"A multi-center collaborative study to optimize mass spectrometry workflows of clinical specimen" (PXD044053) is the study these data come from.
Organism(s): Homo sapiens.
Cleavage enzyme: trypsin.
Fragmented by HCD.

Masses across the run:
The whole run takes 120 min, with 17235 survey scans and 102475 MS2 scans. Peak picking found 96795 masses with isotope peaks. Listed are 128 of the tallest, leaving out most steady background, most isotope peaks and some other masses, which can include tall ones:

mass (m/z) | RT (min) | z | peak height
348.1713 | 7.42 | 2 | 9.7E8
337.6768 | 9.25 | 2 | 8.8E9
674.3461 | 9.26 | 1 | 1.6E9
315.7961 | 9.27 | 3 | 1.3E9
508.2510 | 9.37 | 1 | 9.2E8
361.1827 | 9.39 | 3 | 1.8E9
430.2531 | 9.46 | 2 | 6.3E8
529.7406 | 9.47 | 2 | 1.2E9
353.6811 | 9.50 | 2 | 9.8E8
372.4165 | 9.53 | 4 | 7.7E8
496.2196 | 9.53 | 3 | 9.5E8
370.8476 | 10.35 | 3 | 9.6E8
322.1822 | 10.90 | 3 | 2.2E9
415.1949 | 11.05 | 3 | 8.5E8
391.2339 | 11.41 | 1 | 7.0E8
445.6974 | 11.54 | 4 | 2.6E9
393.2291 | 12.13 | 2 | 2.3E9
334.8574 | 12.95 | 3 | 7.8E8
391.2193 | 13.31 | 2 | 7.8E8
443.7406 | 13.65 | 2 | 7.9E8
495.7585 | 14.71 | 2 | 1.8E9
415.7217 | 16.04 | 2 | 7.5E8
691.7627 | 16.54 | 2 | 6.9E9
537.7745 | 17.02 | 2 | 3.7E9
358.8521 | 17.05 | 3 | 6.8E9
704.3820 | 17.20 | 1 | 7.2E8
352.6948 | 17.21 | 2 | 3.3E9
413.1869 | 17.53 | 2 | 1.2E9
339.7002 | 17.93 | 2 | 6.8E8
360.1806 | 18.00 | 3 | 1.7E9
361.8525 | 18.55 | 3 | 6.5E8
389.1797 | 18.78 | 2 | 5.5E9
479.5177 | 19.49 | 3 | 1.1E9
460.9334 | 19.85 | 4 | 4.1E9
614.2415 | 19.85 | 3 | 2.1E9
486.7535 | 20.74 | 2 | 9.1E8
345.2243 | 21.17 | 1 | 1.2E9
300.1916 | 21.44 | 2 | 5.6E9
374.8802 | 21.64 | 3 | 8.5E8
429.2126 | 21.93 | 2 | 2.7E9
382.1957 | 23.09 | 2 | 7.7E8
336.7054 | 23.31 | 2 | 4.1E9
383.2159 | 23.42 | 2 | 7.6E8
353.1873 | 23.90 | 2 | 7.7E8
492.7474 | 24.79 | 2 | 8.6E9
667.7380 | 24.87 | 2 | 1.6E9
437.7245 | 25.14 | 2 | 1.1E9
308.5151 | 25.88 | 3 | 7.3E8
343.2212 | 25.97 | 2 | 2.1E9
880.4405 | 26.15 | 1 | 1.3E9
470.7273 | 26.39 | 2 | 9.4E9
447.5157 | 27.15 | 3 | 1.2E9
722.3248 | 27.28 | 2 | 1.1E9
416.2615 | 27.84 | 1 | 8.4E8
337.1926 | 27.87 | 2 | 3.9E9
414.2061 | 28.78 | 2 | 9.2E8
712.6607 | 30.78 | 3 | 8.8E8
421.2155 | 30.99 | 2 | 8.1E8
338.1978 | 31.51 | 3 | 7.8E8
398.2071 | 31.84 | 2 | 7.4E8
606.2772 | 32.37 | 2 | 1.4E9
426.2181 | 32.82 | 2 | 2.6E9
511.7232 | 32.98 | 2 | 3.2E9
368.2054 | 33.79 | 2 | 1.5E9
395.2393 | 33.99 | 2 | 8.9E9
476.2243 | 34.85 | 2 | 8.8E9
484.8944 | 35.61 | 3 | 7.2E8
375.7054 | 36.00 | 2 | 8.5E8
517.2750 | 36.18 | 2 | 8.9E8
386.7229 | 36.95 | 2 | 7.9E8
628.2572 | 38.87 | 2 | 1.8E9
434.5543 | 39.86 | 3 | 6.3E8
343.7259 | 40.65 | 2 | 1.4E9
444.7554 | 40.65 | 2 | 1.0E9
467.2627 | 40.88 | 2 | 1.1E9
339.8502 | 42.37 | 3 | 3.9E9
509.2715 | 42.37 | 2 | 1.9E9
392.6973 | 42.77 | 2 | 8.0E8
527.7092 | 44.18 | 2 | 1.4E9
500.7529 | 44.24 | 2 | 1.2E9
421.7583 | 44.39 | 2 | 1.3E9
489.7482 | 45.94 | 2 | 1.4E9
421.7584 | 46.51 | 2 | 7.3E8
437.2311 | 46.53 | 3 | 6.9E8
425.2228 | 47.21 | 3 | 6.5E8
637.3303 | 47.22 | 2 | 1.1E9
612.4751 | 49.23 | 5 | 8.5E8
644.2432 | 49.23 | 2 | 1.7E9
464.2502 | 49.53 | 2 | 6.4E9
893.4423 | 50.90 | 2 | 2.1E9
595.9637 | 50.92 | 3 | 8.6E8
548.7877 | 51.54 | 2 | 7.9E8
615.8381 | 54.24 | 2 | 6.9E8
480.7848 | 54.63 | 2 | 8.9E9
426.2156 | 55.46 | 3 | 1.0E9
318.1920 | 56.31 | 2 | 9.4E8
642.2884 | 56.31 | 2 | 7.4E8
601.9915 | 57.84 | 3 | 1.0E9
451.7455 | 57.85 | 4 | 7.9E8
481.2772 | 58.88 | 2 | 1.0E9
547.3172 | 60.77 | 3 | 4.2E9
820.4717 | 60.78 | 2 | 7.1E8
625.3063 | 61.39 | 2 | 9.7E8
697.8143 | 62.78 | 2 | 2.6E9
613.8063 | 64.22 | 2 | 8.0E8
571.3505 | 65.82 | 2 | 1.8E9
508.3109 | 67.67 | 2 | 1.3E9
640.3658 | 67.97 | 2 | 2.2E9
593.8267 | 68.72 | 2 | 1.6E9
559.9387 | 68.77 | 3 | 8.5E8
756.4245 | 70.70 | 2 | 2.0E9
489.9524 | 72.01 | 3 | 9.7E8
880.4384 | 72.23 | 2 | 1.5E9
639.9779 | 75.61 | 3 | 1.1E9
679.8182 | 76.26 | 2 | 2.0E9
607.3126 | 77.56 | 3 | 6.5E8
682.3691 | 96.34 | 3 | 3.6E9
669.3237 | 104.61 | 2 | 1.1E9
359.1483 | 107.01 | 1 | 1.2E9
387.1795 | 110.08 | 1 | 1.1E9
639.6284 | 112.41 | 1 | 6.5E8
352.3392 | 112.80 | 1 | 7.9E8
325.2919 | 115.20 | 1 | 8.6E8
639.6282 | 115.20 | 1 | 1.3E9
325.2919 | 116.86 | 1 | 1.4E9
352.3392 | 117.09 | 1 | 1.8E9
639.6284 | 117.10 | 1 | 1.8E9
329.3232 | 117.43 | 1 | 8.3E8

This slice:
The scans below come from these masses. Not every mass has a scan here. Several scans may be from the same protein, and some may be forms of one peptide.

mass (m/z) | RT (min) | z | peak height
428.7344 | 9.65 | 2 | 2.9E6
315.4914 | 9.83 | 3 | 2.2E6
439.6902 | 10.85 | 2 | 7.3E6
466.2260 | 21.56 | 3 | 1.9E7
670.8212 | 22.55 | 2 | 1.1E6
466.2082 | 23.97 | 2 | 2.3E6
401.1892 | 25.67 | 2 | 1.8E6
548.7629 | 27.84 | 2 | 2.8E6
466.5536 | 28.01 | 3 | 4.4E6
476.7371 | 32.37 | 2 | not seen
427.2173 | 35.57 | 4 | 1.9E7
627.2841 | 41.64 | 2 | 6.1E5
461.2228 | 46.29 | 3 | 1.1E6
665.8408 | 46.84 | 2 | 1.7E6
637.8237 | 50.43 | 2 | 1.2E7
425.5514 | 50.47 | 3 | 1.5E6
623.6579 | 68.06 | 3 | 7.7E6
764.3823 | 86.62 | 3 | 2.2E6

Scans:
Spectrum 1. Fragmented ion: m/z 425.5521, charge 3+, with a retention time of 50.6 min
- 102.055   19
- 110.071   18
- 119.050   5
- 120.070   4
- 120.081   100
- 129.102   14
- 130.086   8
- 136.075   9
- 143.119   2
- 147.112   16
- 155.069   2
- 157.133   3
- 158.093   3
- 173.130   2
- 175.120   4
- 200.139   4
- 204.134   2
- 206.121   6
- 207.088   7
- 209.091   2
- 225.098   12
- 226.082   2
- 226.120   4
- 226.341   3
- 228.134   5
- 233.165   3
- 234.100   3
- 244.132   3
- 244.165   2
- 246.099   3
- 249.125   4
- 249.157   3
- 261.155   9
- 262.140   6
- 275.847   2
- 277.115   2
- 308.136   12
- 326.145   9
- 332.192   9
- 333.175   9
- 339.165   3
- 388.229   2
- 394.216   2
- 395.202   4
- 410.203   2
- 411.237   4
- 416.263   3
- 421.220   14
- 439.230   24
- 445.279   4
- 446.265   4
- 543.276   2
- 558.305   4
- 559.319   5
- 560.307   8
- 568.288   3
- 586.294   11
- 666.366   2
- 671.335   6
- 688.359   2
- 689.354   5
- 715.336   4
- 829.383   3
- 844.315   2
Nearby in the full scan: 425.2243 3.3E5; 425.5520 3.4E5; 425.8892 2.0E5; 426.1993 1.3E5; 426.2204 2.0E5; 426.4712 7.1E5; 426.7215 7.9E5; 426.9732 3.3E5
Identified fragments: 147.112 y1 +K | 262.140 y2 +N[Deamidated] | 333.175 y3 +A | 446.265 y4 +L | 560.307 y5 +N | 689.354 y6 +E | 225.098 b2 +HS | 326.145 b3 +T | 439.230 b4 +I | 586.294 b5 +F | 715.336 b6 +E | 829.383 b7 +N | 129.102 y1-18 | 130.086 y1-17 | 543.276 y5-17 | 671.335 y6-18 | 410.203 y7-17^2+ | 207.088 b2-18 | 308.136 b3-18 | 421.220 b4-18 | 568.288 b5-18 | 411.237 a4 | 558.305 a5 | 200.139 int(NL-28) | 228.134 int(NL) | 102.055 imm. E | 110.071 imm. H | 120.081 imm. F
Candidate: HSTIFENLAN[Deamidated]K
Confidence: probable, 95%
Close rivals: n/a

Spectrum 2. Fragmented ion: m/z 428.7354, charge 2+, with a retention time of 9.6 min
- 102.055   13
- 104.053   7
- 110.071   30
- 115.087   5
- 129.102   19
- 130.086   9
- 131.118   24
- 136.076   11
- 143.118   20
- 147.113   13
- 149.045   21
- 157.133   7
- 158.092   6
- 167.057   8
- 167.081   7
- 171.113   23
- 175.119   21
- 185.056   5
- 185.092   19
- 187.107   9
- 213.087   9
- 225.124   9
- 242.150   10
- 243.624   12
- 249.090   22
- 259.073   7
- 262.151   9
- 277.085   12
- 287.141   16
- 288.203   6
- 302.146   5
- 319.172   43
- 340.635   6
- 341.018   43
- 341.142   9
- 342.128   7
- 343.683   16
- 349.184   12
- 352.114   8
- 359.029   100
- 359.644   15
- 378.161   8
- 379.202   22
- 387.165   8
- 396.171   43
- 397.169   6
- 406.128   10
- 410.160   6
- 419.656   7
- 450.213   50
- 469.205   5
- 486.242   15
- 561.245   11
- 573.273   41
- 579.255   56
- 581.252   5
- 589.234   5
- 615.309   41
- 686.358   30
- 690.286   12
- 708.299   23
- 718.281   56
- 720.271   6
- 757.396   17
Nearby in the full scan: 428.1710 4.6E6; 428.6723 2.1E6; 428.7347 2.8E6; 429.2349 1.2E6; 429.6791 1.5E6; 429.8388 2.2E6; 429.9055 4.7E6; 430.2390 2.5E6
Identified fragments: 175.119 y1 +R | 262.151 y2 +S | 349.184 y3 +S | 486.242 y4 +H | 243.624 y4^2+ | 573.273 y5 +S | 287.141 y5^2+ | 686.358 y6 +L | 343.683 y6^2+ | 757.396 y7 +A | 379.202 y7^2+ | 171.113 b2 +VA | 158.092 y1-17 | 143.118 a2 | 110.071 imm. H
Candidate: VALSHSSR
Confidence: secure, 99%
Close rivals: n/a

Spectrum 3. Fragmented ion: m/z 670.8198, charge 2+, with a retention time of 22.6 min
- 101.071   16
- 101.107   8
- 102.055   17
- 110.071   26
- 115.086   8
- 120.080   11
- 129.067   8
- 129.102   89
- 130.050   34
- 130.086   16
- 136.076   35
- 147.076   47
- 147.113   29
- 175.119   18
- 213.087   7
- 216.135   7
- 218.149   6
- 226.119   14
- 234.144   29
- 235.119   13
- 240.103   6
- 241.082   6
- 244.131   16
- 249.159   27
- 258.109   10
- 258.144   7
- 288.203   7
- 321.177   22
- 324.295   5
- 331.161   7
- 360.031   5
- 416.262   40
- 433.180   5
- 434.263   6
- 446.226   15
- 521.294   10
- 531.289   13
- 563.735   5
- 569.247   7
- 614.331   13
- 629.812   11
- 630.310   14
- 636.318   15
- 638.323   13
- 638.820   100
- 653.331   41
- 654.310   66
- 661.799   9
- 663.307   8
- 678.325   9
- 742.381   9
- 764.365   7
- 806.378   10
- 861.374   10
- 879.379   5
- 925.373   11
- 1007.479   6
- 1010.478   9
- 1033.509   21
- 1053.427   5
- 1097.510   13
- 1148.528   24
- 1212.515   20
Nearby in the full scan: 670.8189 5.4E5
Identified fragments: 175.119 y1 +R | 288.203 y2 +L | 416.262 y3 +Q | 531.289 y4 +N[Deamidated] | 678.325 y5 +M[Oxidation] | 806.378 y6 +Q | 1010.478 y8 +GF | 1097.510 y9 +S | 1212.515 y10 +D | 244.131 b2 +KD | 331.161 b3 +S | 663.307 b6 +GFQ | 925.373 b8 +M[Oxidation]N[Deamidated] | 1053.427 b9 +Q | 742.381 y6-64 | 1033.509 y9-64 | 1148.528 y10-64 | 226.119 b2-18 | 861.374 b8-64 | 101.107 a1 | 216.135 a2 | 638.820 precursor-64^2+ | 661.799 precursor-18^2+ | 101.071 imm. Q | 120.080 imm. F
Candidate: KDSGFQM[Oxidation]N[Deamidated]QLR
Confidence: secure, 98%
Close rivals: n/a

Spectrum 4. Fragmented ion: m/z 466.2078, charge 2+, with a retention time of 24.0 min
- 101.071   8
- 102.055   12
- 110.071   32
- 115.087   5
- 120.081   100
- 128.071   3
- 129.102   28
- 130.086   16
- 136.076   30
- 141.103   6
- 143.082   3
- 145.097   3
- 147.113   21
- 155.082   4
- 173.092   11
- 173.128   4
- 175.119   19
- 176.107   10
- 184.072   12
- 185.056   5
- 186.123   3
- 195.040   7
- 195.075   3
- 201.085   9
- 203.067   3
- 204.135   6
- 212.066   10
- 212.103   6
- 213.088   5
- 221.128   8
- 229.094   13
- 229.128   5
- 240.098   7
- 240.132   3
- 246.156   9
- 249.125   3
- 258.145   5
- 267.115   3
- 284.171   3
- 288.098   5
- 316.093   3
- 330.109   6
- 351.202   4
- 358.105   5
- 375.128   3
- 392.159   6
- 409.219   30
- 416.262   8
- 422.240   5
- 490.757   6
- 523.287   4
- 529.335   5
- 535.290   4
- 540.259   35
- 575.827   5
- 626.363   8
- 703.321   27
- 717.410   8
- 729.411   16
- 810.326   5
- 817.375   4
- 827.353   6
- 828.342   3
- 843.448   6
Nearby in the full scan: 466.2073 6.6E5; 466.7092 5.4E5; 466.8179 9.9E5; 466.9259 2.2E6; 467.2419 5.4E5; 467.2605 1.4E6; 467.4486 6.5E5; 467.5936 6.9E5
Identified fragments: 175.119 y1 +R | 246.156 y2 +A | 409.219 y3 +Y | 540.259 y4 +M | 703.321 y5 +Y | 817.375 y6 +N | 229.094 b2 +NN | 392.159 b3 +Y | 229.128 y2-17 | 212.066 b2-17 | 375.128 b3-17 | 136.076 imm. Y
Candidate: NNYMYAR
Confidence: secure, 99%
Close rivals: n/a

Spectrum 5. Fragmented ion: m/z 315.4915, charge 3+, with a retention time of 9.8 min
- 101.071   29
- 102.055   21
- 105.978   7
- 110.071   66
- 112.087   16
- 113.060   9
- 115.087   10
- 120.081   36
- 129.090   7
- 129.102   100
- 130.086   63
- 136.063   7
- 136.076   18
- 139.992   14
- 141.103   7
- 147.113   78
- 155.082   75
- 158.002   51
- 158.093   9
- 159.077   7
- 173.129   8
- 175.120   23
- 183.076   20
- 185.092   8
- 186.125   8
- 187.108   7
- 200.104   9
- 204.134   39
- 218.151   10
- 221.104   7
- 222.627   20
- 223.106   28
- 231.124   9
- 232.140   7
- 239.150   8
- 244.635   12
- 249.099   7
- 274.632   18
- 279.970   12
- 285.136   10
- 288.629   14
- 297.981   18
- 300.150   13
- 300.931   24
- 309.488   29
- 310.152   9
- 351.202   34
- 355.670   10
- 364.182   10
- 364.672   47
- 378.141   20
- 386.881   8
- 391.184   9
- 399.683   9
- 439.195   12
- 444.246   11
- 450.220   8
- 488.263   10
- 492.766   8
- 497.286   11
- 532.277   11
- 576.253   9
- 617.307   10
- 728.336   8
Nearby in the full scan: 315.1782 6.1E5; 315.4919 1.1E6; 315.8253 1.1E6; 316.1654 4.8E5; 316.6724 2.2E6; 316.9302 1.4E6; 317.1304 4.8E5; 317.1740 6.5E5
Identified fragments: 147.113 y1 +K | 204.134 y2 +G | 351.202 y3 +F | 488.263 y4 +H | 244.635 y4^2+ | 617.307 y5 +E | 200.104 b2 +QA | 399.683 b7^2+ | 129.102 y1-18 | 130.086 y1-17 | 186.125 y2-18 | 187.108 y2-17 | 300.150 y5-18^2+ | 728.336 y6-17 | 364.182 y6-18^2+ | 364.672 y6-17^2+ | 183.076 b2-17 | 310.152 b3-18 | 439.195 b4-18 | 576.253 b5-18 | 288.629 b5-18^2+ | 101.071 a1 | 309.488 precursor-18^3+ | 285.136 int(HF) | 102.055 imm. E | 110.071 imm. H | 120.081 imm. F
Candidate: QAQEHFGK
Confidence: secure, 99%
Close rivals: n/a

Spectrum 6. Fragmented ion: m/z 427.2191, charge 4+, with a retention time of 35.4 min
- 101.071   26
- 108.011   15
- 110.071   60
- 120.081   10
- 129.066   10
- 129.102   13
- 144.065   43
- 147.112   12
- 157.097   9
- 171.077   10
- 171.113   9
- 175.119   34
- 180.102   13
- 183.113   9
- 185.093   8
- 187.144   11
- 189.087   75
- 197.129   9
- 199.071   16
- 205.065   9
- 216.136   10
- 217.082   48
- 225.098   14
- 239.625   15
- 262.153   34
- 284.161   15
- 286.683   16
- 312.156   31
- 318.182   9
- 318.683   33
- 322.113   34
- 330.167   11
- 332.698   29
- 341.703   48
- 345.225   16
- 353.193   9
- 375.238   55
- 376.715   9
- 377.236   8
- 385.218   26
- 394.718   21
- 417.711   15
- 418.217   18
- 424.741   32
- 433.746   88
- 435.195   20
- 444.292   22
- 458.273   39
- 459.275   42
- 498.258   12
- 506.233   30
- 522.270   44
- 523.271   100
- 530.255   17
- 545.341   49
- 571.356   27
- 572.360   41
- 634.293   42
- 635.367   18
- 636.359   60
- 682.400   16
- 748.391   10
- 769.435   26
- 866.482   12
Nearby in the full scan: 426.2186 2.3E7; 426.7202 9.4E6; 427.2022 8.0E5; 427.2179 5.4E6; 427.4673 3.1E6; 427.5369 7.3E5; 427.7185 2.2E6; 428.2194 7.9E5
Identified fragments: 175.119 y1 +R | 345.225 y3 +VA | 444.292 y4 +V | 545.341 y5 +T | 682.400 y6 +H | 341.703 y6^2+ | 769.435 y7 +S | 385.218 y7^2+ | 866.482 y8 +P | 433.746 y8^2+ | 332.698 y6-18^2+ | 424.741 y8-18^2+ | 284.161 int(VPS) | 522.270 int(PSHTV) | 101.071 imm. Q | 110.071 imm. H
Candidate: DC[Carbamidomethyl]H[Oxidation]LAQVPSHTVVAR
Confidence: outside chance, 35%
Close rivals: n/a

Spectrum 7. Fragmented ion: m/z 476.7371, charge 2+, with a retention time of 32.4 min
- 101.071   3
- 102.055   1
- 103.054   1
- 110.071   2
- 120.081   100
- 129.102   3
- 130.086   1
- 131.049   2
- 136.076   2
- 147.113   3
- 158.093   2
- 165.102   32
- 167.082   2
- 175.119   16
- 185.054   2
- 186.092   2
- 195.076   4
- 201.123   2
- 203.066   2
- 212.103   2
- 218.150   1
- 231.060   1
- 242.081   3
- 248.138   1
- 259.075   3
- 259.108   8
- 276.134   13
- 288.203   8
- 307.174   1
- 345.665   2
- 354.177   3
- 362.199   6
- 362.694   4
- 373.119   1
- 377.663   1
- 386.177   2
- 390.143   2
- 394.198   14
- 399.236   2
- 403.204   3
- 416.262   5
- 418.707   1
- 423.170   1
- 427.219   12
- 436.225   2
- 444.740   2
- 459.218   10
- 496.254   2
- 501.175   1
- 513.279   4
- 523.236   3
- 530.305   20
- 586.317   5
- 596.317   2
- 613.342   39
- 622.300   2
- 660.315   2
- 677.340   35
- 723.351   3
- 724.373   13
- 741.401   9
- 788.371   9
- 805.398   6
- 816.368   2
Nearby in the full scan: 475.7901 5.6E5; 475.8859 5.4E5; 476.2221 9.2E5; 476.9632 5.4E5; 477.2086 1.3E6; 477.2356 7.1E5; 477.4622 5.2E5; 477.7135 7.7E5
Compared with scan 3, the neutral mass is about 388.17 Da lighter. Recurring here: scan 3's y1, y2 and y3.
Identified fragments: 175.119 y1 +R | 288.203 y2 +L | 416.262 y3 +Q | 530.305 y4 +N | 677.340 y5 +M[Oxidation] | 805.398 y6 +Q | 403.204 y6^2+ | 276.134 b2 +FQ | 423.170 b3 +M[Oxidation] | 158.093 y1-17 | 399.236 y3-17 | 513.279 y4-17 | 613.342 y5-64 | 660.315 y5-17 | 741.401 y6-64 | 788.371 y6-17 | 259.108 b2-17 | 248.138 a2 | 444.740 precursor-64^2+ | 390.143 int(QM[Oxidation]N) | 101.071 imm. Q | 120.081 imm. F
Candidate: FQM[Oxidation]NQLR
Confidence: secure, 99%
Close rivals: n/a

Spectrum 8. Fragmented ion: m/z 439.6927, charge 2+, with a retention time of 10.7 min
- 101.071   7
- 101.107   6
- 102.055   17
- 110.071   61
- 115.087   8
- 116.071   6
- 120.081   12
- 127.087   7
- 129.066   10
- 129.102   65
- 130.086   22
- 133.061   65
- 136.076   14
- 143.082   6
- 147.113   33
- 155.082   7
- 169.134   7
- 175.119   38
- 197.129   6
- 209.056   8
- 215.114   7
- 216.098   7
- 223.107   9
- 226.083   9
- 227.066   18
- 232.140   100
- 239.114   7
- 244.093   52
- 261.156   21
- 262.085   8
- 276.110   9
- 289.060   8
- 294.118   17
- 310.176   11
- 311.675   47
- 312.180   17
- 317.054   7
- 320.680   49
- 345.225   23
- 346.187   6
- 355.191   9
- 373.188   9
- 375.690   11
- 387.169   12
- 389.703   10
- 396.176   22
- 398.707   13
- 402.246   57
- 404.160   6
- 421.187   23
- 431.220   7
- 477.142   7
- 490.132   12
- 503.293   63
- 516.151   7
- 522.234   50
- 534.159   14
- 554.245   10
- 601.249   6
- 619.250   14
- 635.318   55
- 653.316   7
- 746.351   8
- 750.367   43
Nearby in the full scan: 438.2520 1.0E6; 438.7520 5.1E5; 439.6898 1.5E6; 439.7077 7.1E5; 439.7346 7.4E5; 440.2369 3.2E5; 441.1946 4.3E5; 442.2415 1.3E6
Identified fragments: 175.119 y1 +R | 232.140 y2 +G | 345.225 y3 +L | 402.246 y4 +G | 503.293 y5 +T | 320.680 y6^2+ +H | 396.176 y7^2+ +C[Trioxidation] | 477.142 b4 | 534.159 b5 +G | 215.114 y2-17 | 311.675 y6-18^2+ | 387.169 y7-18^2+ | 516.151 b5-18 | 110.071 imm. H
Candidate: SC[Trioxidation]HTGLGR
Confidence: probable, 90%
Close rivals: n/a

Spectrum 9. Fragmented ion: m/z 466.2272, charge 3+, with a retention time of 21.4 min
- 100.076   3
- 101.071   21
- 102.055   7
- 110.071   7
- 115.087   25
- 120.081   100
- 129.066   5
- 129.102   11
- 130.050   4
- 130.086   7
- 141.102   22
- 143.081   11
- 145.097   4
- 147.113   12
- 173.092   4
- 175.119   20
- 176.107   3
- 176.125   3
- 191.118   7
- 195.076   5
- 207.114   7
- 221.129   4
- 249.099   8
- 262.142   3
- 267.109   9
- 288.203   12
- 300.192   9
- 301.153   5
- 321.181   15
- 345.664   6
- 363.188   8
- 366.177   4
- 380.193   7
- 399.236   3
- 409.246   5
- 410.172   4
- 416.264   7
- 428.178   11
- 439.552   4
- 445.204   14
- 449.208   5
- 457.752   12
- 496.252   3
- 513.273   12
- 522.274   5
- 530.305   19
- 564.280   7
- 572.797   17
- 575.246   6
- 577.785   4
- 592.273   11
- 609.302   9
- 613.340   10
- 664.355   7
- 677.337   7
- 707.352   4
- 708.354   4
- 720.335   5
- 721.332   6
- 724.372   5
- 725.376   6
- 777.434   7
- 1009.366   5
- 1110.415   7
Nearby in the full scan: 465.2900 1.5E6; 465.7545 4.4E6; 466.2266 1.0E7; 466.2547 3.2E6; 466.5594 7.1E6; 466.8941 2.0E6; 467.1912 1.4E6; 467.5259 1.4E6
Identified fragments: 175.119 y1 +R | 288.203 y2 +L | 416.264 y3 +Q | 530.305 y4 +N | 677.337 y5 +M[Oxidation] | 366.177 y9^3+ | 301.153 b2 +KD[Carbamidomethyl] | 445.204 b4 +SG | 592.273 b5 +F | 720.335 b6 +Q | 399.236 y3-17 | 513.273 y4-17 | 613.340 y5-64 | 428.178 b4-17 | 575.246 b5-17 | 564.280 a5 | 101.071 imm. Q | 120.081 imm. F | 176.125 y1 iso1
Candidate: KD[Carbamidomethyl]SGFQM[Oxidation]NQLR
Confidence: outside chance, 30%
Close rivals: K[Carbamidomethyl]DSGFQM[Oxidation]NQLR - outside chance, 25%; [Carbamidomethyl]-KDSGFQM[Oxidation]NQLR - outside chance, 20%

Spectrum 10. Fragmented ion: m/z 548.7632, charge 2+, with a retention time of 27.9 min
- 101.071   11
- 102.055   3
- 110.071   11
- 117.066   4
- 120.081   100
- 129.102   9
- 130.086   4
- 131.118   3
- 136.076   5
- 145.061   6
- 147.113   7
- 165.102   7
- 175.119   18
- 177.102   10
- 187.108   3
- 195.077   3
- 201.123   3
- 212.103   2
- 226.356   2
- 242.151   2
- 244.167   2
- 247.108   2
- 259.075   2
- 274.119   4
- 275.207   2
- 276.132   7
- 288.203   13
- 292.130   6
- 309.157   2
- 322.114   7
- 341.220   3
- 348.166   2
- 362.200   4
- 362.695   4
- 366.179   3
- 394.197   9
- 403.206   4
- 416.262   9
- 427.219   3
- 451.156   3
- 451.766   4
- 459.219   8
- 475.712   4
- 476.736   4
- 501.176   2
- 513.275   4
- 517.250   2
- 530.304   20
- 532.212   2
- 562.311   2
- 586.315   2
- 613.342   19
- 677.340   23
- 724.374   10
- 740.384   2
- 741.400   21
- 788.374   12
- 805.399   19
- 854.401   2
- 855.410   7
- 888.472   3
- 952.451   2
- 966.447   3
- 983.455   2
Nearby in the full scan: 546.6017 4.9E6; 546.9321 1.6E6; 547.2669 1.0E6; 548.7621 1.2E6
Against scan 7, this peptide measures about 144.05 Da heavier. Shared peaks include scan 7's y1, y2, y3, y4, y5, y6 and y6^2+.
Identified fragments: 175.119 y1 +R | 288.203 y2 +L | 416.262 y3 +Q | 530.304 y4 +N | 677.340 y5 +M[Oxidation] | 805.399 y6 +Q | 403.206 y6^2+ | 476.736 y7^2+ +F | 145.061 b2 +SG | 292.130 b3 +F | 513.275 y4-17 | 613.342 y5-64 | 741.400 y6-64 | 788.374 y6-17 | 888.472 y7-64 | 274.119 b3-18 | 117.066 a2 | 242.151 int(QL) | 276.132 int(FQ) | 101.071 imm. Q | 120.081 imm. F
Candidate: SGFQM[Oxidation]NQLR
Confidence: secure, 99%
Close rivals: n/a

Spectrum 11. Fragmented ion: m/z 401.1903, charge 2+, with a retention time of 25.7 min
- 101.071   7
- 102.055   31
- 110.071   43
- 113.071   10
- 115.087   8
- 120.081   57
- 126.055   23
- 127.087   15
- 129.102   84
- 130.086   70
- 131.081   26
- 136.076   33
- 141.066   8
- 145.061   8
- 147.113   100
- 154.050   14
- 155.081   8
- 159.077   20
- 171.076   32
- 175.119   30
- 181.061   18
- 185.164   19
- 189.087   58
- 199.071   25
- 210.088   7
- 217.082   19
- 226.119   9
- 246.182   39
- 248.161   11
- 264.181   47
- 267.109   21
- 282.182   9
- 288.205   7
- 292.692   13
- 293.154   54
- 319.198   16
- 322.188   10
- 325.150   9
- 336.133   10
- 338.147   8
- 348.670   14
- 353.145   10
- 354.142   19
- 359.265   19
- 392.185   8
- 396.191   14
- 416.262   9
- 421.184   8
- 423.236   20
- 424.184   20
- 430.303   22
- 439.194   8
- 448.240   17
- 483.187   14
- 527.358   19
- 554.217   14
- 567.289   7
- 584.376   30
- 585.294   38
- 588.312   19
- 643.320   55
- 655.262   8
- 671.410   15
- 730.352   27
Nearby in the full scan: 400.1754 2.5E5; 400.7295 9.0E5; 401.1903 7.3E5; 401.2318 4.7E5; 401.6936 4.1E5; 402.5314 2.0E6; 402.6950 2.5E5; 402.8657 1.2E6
Identified fragments: 147.113 y1 +K | 248.161 y2 +T | 319.198 y3 +A | 448.240 y4 +E | 585.294 y5 +H | 293.154 y5^2+ | 217.082 b2 +SE | 354.142 b3 +H | 483.187 b4 +E | 554.217 b5 +A | 655.262 b6 +T | 129.102 y1-18 | 130.086 y1-17 | 567.289 y5-18 | 348.670 y6-18^2+ | 199.071 b2-18 | 336.133 b3-18 | 189.087 a2 | 392.185 precursor-18^2+ | 338.147 int(HEA) | 439.194 int(HEAT) | 102.055 imm. E | 110.071 imm. H
Candidate: SEHEATK
Confidence: secure, 98%
Close rivals: n/a

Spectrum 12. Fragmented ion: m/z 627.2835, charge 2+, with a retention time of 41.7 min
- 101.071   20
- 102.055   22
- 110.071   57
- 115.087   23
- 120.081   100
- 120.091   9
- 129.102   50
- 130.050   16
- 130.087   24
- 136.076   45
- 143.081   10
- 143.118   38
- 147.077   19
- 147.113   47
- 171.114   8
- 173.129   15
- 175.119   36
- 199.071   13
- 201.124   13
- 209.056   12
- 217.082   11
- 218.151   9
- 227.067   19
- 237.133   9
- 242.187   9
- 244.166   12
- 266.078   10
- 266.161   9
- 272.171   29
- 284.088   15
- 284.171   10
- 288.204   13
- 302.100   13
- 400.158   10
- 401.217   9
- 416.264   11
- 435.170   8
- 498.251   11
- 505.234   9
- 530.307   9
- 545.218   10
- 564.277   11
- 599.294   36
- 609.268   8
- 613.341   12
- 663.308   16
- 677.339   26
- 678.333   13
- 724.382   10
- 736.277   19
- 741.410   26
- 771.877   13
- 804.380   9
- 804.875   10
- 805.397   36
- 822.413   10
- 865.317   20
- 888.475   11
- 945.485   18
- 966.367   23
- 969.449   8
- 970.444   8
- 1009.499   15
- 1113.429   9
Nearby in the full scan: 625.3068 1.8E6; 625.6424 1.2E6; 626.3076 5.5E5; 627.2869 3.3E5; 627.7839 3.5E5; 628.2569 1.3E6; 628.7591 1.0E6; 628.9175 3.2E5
Compared with scan 10, the neutral mass is about 157.04 Da heavier. Shared peaks include that scan's y1, y2, y3, y4, y5 and y6. Moved by the same mass: that scan's b2 to 302.100 (b3 here).
Identified fragments: 175.119 y1 +R | 288.204 y2 +L | 416.264 y3 +Q | 530.307 y4 +N | 677.339 y5 +M[Oxidation] | 805.397 y6 +Q | 1009.499 y8 +GF | 302.100 b3 +[Acetyl]-DSG | 966.367 b8 | 613.341 y5-64 | 888.475 y7-64 | 227.067 b2-18 | 284.088 b3-18 | 130.050 a1 | 217.082 a2 | 101.071 imm. Q | 120.081 imm. F
Candidate: [Acetyl]-DSGFQM[Oxidation]NQLR
Confidence: favoured, 80%
Close rivals: n/a

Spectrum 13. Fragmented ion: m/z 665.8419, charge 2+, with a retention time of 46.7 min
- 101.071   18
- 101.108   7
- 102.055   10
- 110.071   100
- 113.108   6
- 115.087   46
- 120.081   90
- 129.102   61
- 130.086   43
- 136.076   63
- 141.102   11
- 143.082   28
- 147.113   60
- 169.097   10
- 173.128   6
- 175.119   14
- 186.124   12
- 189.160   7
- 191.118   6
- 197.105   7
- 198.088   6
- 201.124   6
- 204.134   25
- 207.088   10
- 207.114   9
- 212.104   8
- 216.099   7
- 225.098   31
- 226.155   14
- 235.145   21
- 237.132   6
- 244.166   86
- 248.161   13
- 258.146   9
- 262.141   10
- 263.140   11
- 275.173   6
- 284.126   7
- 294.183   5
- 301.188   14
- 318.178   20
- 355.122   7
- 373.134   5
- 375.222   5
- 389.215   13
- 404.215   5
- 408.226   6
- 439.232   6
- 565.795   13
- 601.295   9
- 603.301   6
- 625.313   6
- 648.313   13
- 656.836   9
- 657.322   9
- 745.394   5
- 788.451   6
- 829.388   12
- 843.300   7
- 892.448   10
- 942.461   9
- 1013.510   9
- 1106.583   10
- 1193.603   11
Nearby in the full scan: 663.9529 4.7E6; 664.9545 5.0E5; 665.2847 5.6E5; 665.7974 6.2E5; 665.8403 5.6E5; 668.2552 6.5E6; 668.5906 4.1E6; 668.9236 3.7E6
Identified fragments: nothing assigned
Candidate: unassigned

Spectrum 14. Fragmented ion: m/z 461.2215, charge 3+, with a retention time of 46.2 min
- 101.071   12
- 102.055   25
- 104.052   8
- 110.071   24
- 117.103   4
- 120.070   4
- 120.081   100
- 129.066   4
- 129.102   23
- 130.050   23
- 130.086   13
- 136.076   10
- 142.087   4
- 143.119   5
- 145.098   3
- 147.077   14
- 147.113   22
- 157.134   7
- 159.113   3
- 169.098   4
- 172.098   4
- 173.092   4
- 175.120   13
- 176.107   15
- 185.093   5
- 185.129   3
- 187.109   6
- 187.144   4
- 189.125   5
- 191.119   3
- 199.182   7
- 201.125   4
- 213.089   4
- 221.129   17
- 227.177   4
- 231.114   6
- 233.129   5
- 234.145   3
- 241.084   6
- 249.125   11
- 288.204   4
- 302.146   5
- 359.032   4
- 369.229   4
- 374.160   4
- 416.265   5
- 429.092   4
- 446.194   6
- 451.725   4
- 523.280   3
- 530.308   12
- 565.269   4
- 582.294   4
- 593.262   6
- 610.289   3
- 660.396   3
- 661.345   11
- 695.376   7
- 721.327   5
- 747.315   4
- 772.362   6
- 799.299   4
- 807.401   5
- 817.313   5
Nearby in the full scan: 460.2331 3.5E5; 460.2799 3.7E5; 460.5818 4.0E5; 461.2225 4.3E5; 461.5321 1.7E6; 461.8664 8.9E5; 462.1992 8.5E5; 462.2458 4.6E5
Relative to scan 3, this peptide measures about 41.02 Da heavier. Recurring here: scan 3's y1, y2 and y3.
Identified fragments: 175.120 y1 +R | 288.204 y2 +L | 416.265 y3 +Q | 530.308 y4 +N | 661.345 y5 +M | 446.194 b4 | 593.262 b5 +F | 721.327 b6 +Q | 159.113 a1 | 565.269 a5 | 101.071 imm. Q | 104.052 imm. M | 120.081 imm. F
Candidate: K[Carboxymethyl]DSGFQMNQLR
Confidence: favoured, 70%
Close rivals: n/a

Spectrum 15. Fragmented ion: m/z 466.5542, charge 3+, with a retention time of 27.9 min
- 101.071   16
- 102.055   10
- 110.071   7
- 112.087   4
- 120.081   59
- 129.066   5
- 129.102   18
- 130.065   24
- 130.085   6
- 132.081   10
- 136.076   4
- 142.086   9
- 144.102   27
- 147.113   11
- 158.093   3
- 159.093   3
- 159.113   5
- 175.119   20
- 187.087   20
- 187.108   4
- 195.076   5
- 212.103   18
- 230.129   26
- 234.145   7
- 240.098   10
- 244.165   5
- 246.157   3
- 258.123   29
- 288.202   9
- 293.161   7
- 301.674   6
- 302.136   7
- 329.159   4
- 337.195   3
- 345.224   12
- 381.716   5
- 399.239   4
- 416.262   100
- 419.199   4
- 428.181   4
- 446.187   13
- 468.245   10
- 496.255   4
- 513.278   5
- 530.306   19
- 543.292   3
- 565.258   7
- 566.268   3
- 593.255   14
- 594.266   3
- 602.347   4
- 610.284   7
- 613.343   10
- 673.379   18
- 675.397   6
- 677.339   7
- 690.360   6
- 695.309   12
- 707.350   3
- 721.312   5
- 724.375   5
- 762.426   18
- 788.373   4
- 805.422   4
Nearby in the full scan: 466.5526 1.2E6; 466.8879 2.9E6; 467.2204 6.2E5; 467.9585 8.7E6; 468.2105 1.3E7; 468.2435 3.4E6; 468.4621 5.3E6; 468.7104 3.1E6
Compared with scan 3, the neutral mass is about 57.02 Da heavier. The peaks in common include that scan's y1, y2 and y3.
Identified fragments: 175.119 y1 +R | 288.202 y2 +L | 416.262 y3 +Q | 530.306 y4 +N | 677.339 y5 +M[Oxidation] | 302.136 b2 +K[Carboxymethyl]D | 446.187 b4 +SG | 593.255 b5 +F | 721.312 b6 +Q | 158.093 y1-17 | 399.239 y3-17 | 513.278 y4-17 | 613.343 y5-64 | 788.373 y6-17 | 428.181 b4-18 | 159.113 a1 | 565.258 a5 | 101.071 imm. Q | 112.087 imm. R-17 | 120.081 imm. F
Candidate: K[Carboxymethyl]DSGFQM[Oxidation]NQLR
Confidence: favoured, 70%
Close rivals: n/a

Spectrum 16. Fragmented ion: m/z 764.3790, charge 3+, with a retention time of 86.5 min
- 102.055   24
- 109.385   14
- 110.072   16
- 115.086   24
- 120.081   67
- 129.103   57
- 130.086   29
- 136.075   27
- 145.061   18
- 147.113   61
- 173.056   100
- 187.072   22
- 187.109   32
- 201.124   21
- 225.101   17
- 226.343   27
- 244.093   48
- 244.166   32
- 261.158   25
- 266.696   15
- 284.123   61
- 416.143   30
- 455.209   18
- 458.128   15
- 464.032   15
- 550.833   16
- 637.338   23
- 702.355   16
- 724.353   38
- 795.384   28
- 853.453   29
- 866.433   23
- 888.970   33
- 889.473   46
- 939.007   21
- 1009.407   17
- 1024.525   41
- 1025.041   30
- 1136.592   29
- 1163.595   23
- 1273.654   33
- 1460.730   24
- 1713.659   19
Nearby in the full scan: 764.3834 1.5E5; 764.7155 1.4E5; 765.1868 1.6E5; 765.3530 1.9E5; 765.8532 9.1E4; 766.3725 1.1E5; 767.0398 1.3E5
Identified fragments: 147.113 y1 +K | 261.158 y2 +N | 1136.592 y10 | 1273.654 y11 +H | 637.338 y11^2+ | 853.453 y14^2+ +FVK[Carboxymethyl] | 888.970 y15^2+ +A | 1024.525 y18^2+ +GDV | 173.056 b2 +DG | 244.093 b3 +A | 416.143 b5 +GD | 129.103 y1-18 | 130.086 y1-17 | 145.061 a2 | 225.101 int(HS) | 102.055 imm. E | 110.072 imm. H | 120.081 imm. F | 889.473 y15^2+ iso1
Candidate: DGAGDVAFVK[Carboxymethyl]HSTIFENLANK
Confidence: uncertain, 40%
Close rivals: n/a

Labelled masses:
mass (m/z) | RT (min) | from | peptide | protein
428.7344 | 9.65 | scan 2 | VALSHSSR | NPTXR
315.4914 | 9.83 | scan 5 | QAQEHFGK | TF
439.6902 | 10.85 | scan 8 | SC[Trioxidation]HTGLGR | TF
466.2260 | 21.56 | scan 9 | KD[Carbamidomethyl]SGFQM[Oxidation]NQLR (only a guess) | TF, if the peptide is right
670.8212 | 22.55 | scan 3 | KDSGFQM[Oxidation]N[Deamidated]QLR | TF
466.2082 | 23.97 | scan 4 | NNYMYAR | NPTXR
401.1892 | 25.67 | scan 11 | SEHEATK | TF
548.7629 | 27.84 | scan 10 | SGFQM[Oxidation]NQLR | TF
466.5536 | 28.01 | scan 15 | K[Carboxymethyl]DSGFQM[Oxidation]NQLR (uncertain) | TF, if the peptide is right
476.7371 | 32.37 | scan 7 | FQM[Oxidation]NQLR | TF
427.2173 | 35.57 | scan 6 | DC[Carbamidomethyl]H[Oxidation]LAQVPSHTVVAR (only a guess) | TF, if the peptide is right
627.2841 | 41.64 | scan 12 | [Acetyl]-DSGFQM[Oxidation]NQLR (uncertain) | TF, if the peptide is right
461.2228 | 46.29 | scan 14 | K[Carboxymethyl]DSGFQMNQLR (uncertain) | TF, if the peptide is right
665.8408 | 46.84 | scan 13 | unlabelled | -
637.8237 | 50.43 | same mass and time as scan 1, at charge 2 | HSTIFENLAN[Deamidated]K | TF
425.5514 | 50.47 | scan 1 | HSTIFENLAN[Deamidated]K | TF
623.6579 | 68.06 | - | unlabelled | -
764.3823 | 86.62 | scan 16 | DGAGDVAFVK[Carboxymethyl]HSTIFENLANK (only a guess) | TF, if the peptide is right

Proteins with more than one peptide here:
- Scans 1, 3, 5, 7, 8, 10 and 11: 7 peptides of Serotransferrin (TF, P02787). These scans cover residues 31-37, 122-132, 136-143, 226-236 and 288-295 of its 698 residues. Scans 6, 9, 12, 14, 15 and 16 may belong here too.
- Scans 2 and 4: 2 peptides of Neuronal pentraxin receptor (NPTXR, O95502). These scans cover residues 254-261 and 302-308 of its 500 residues.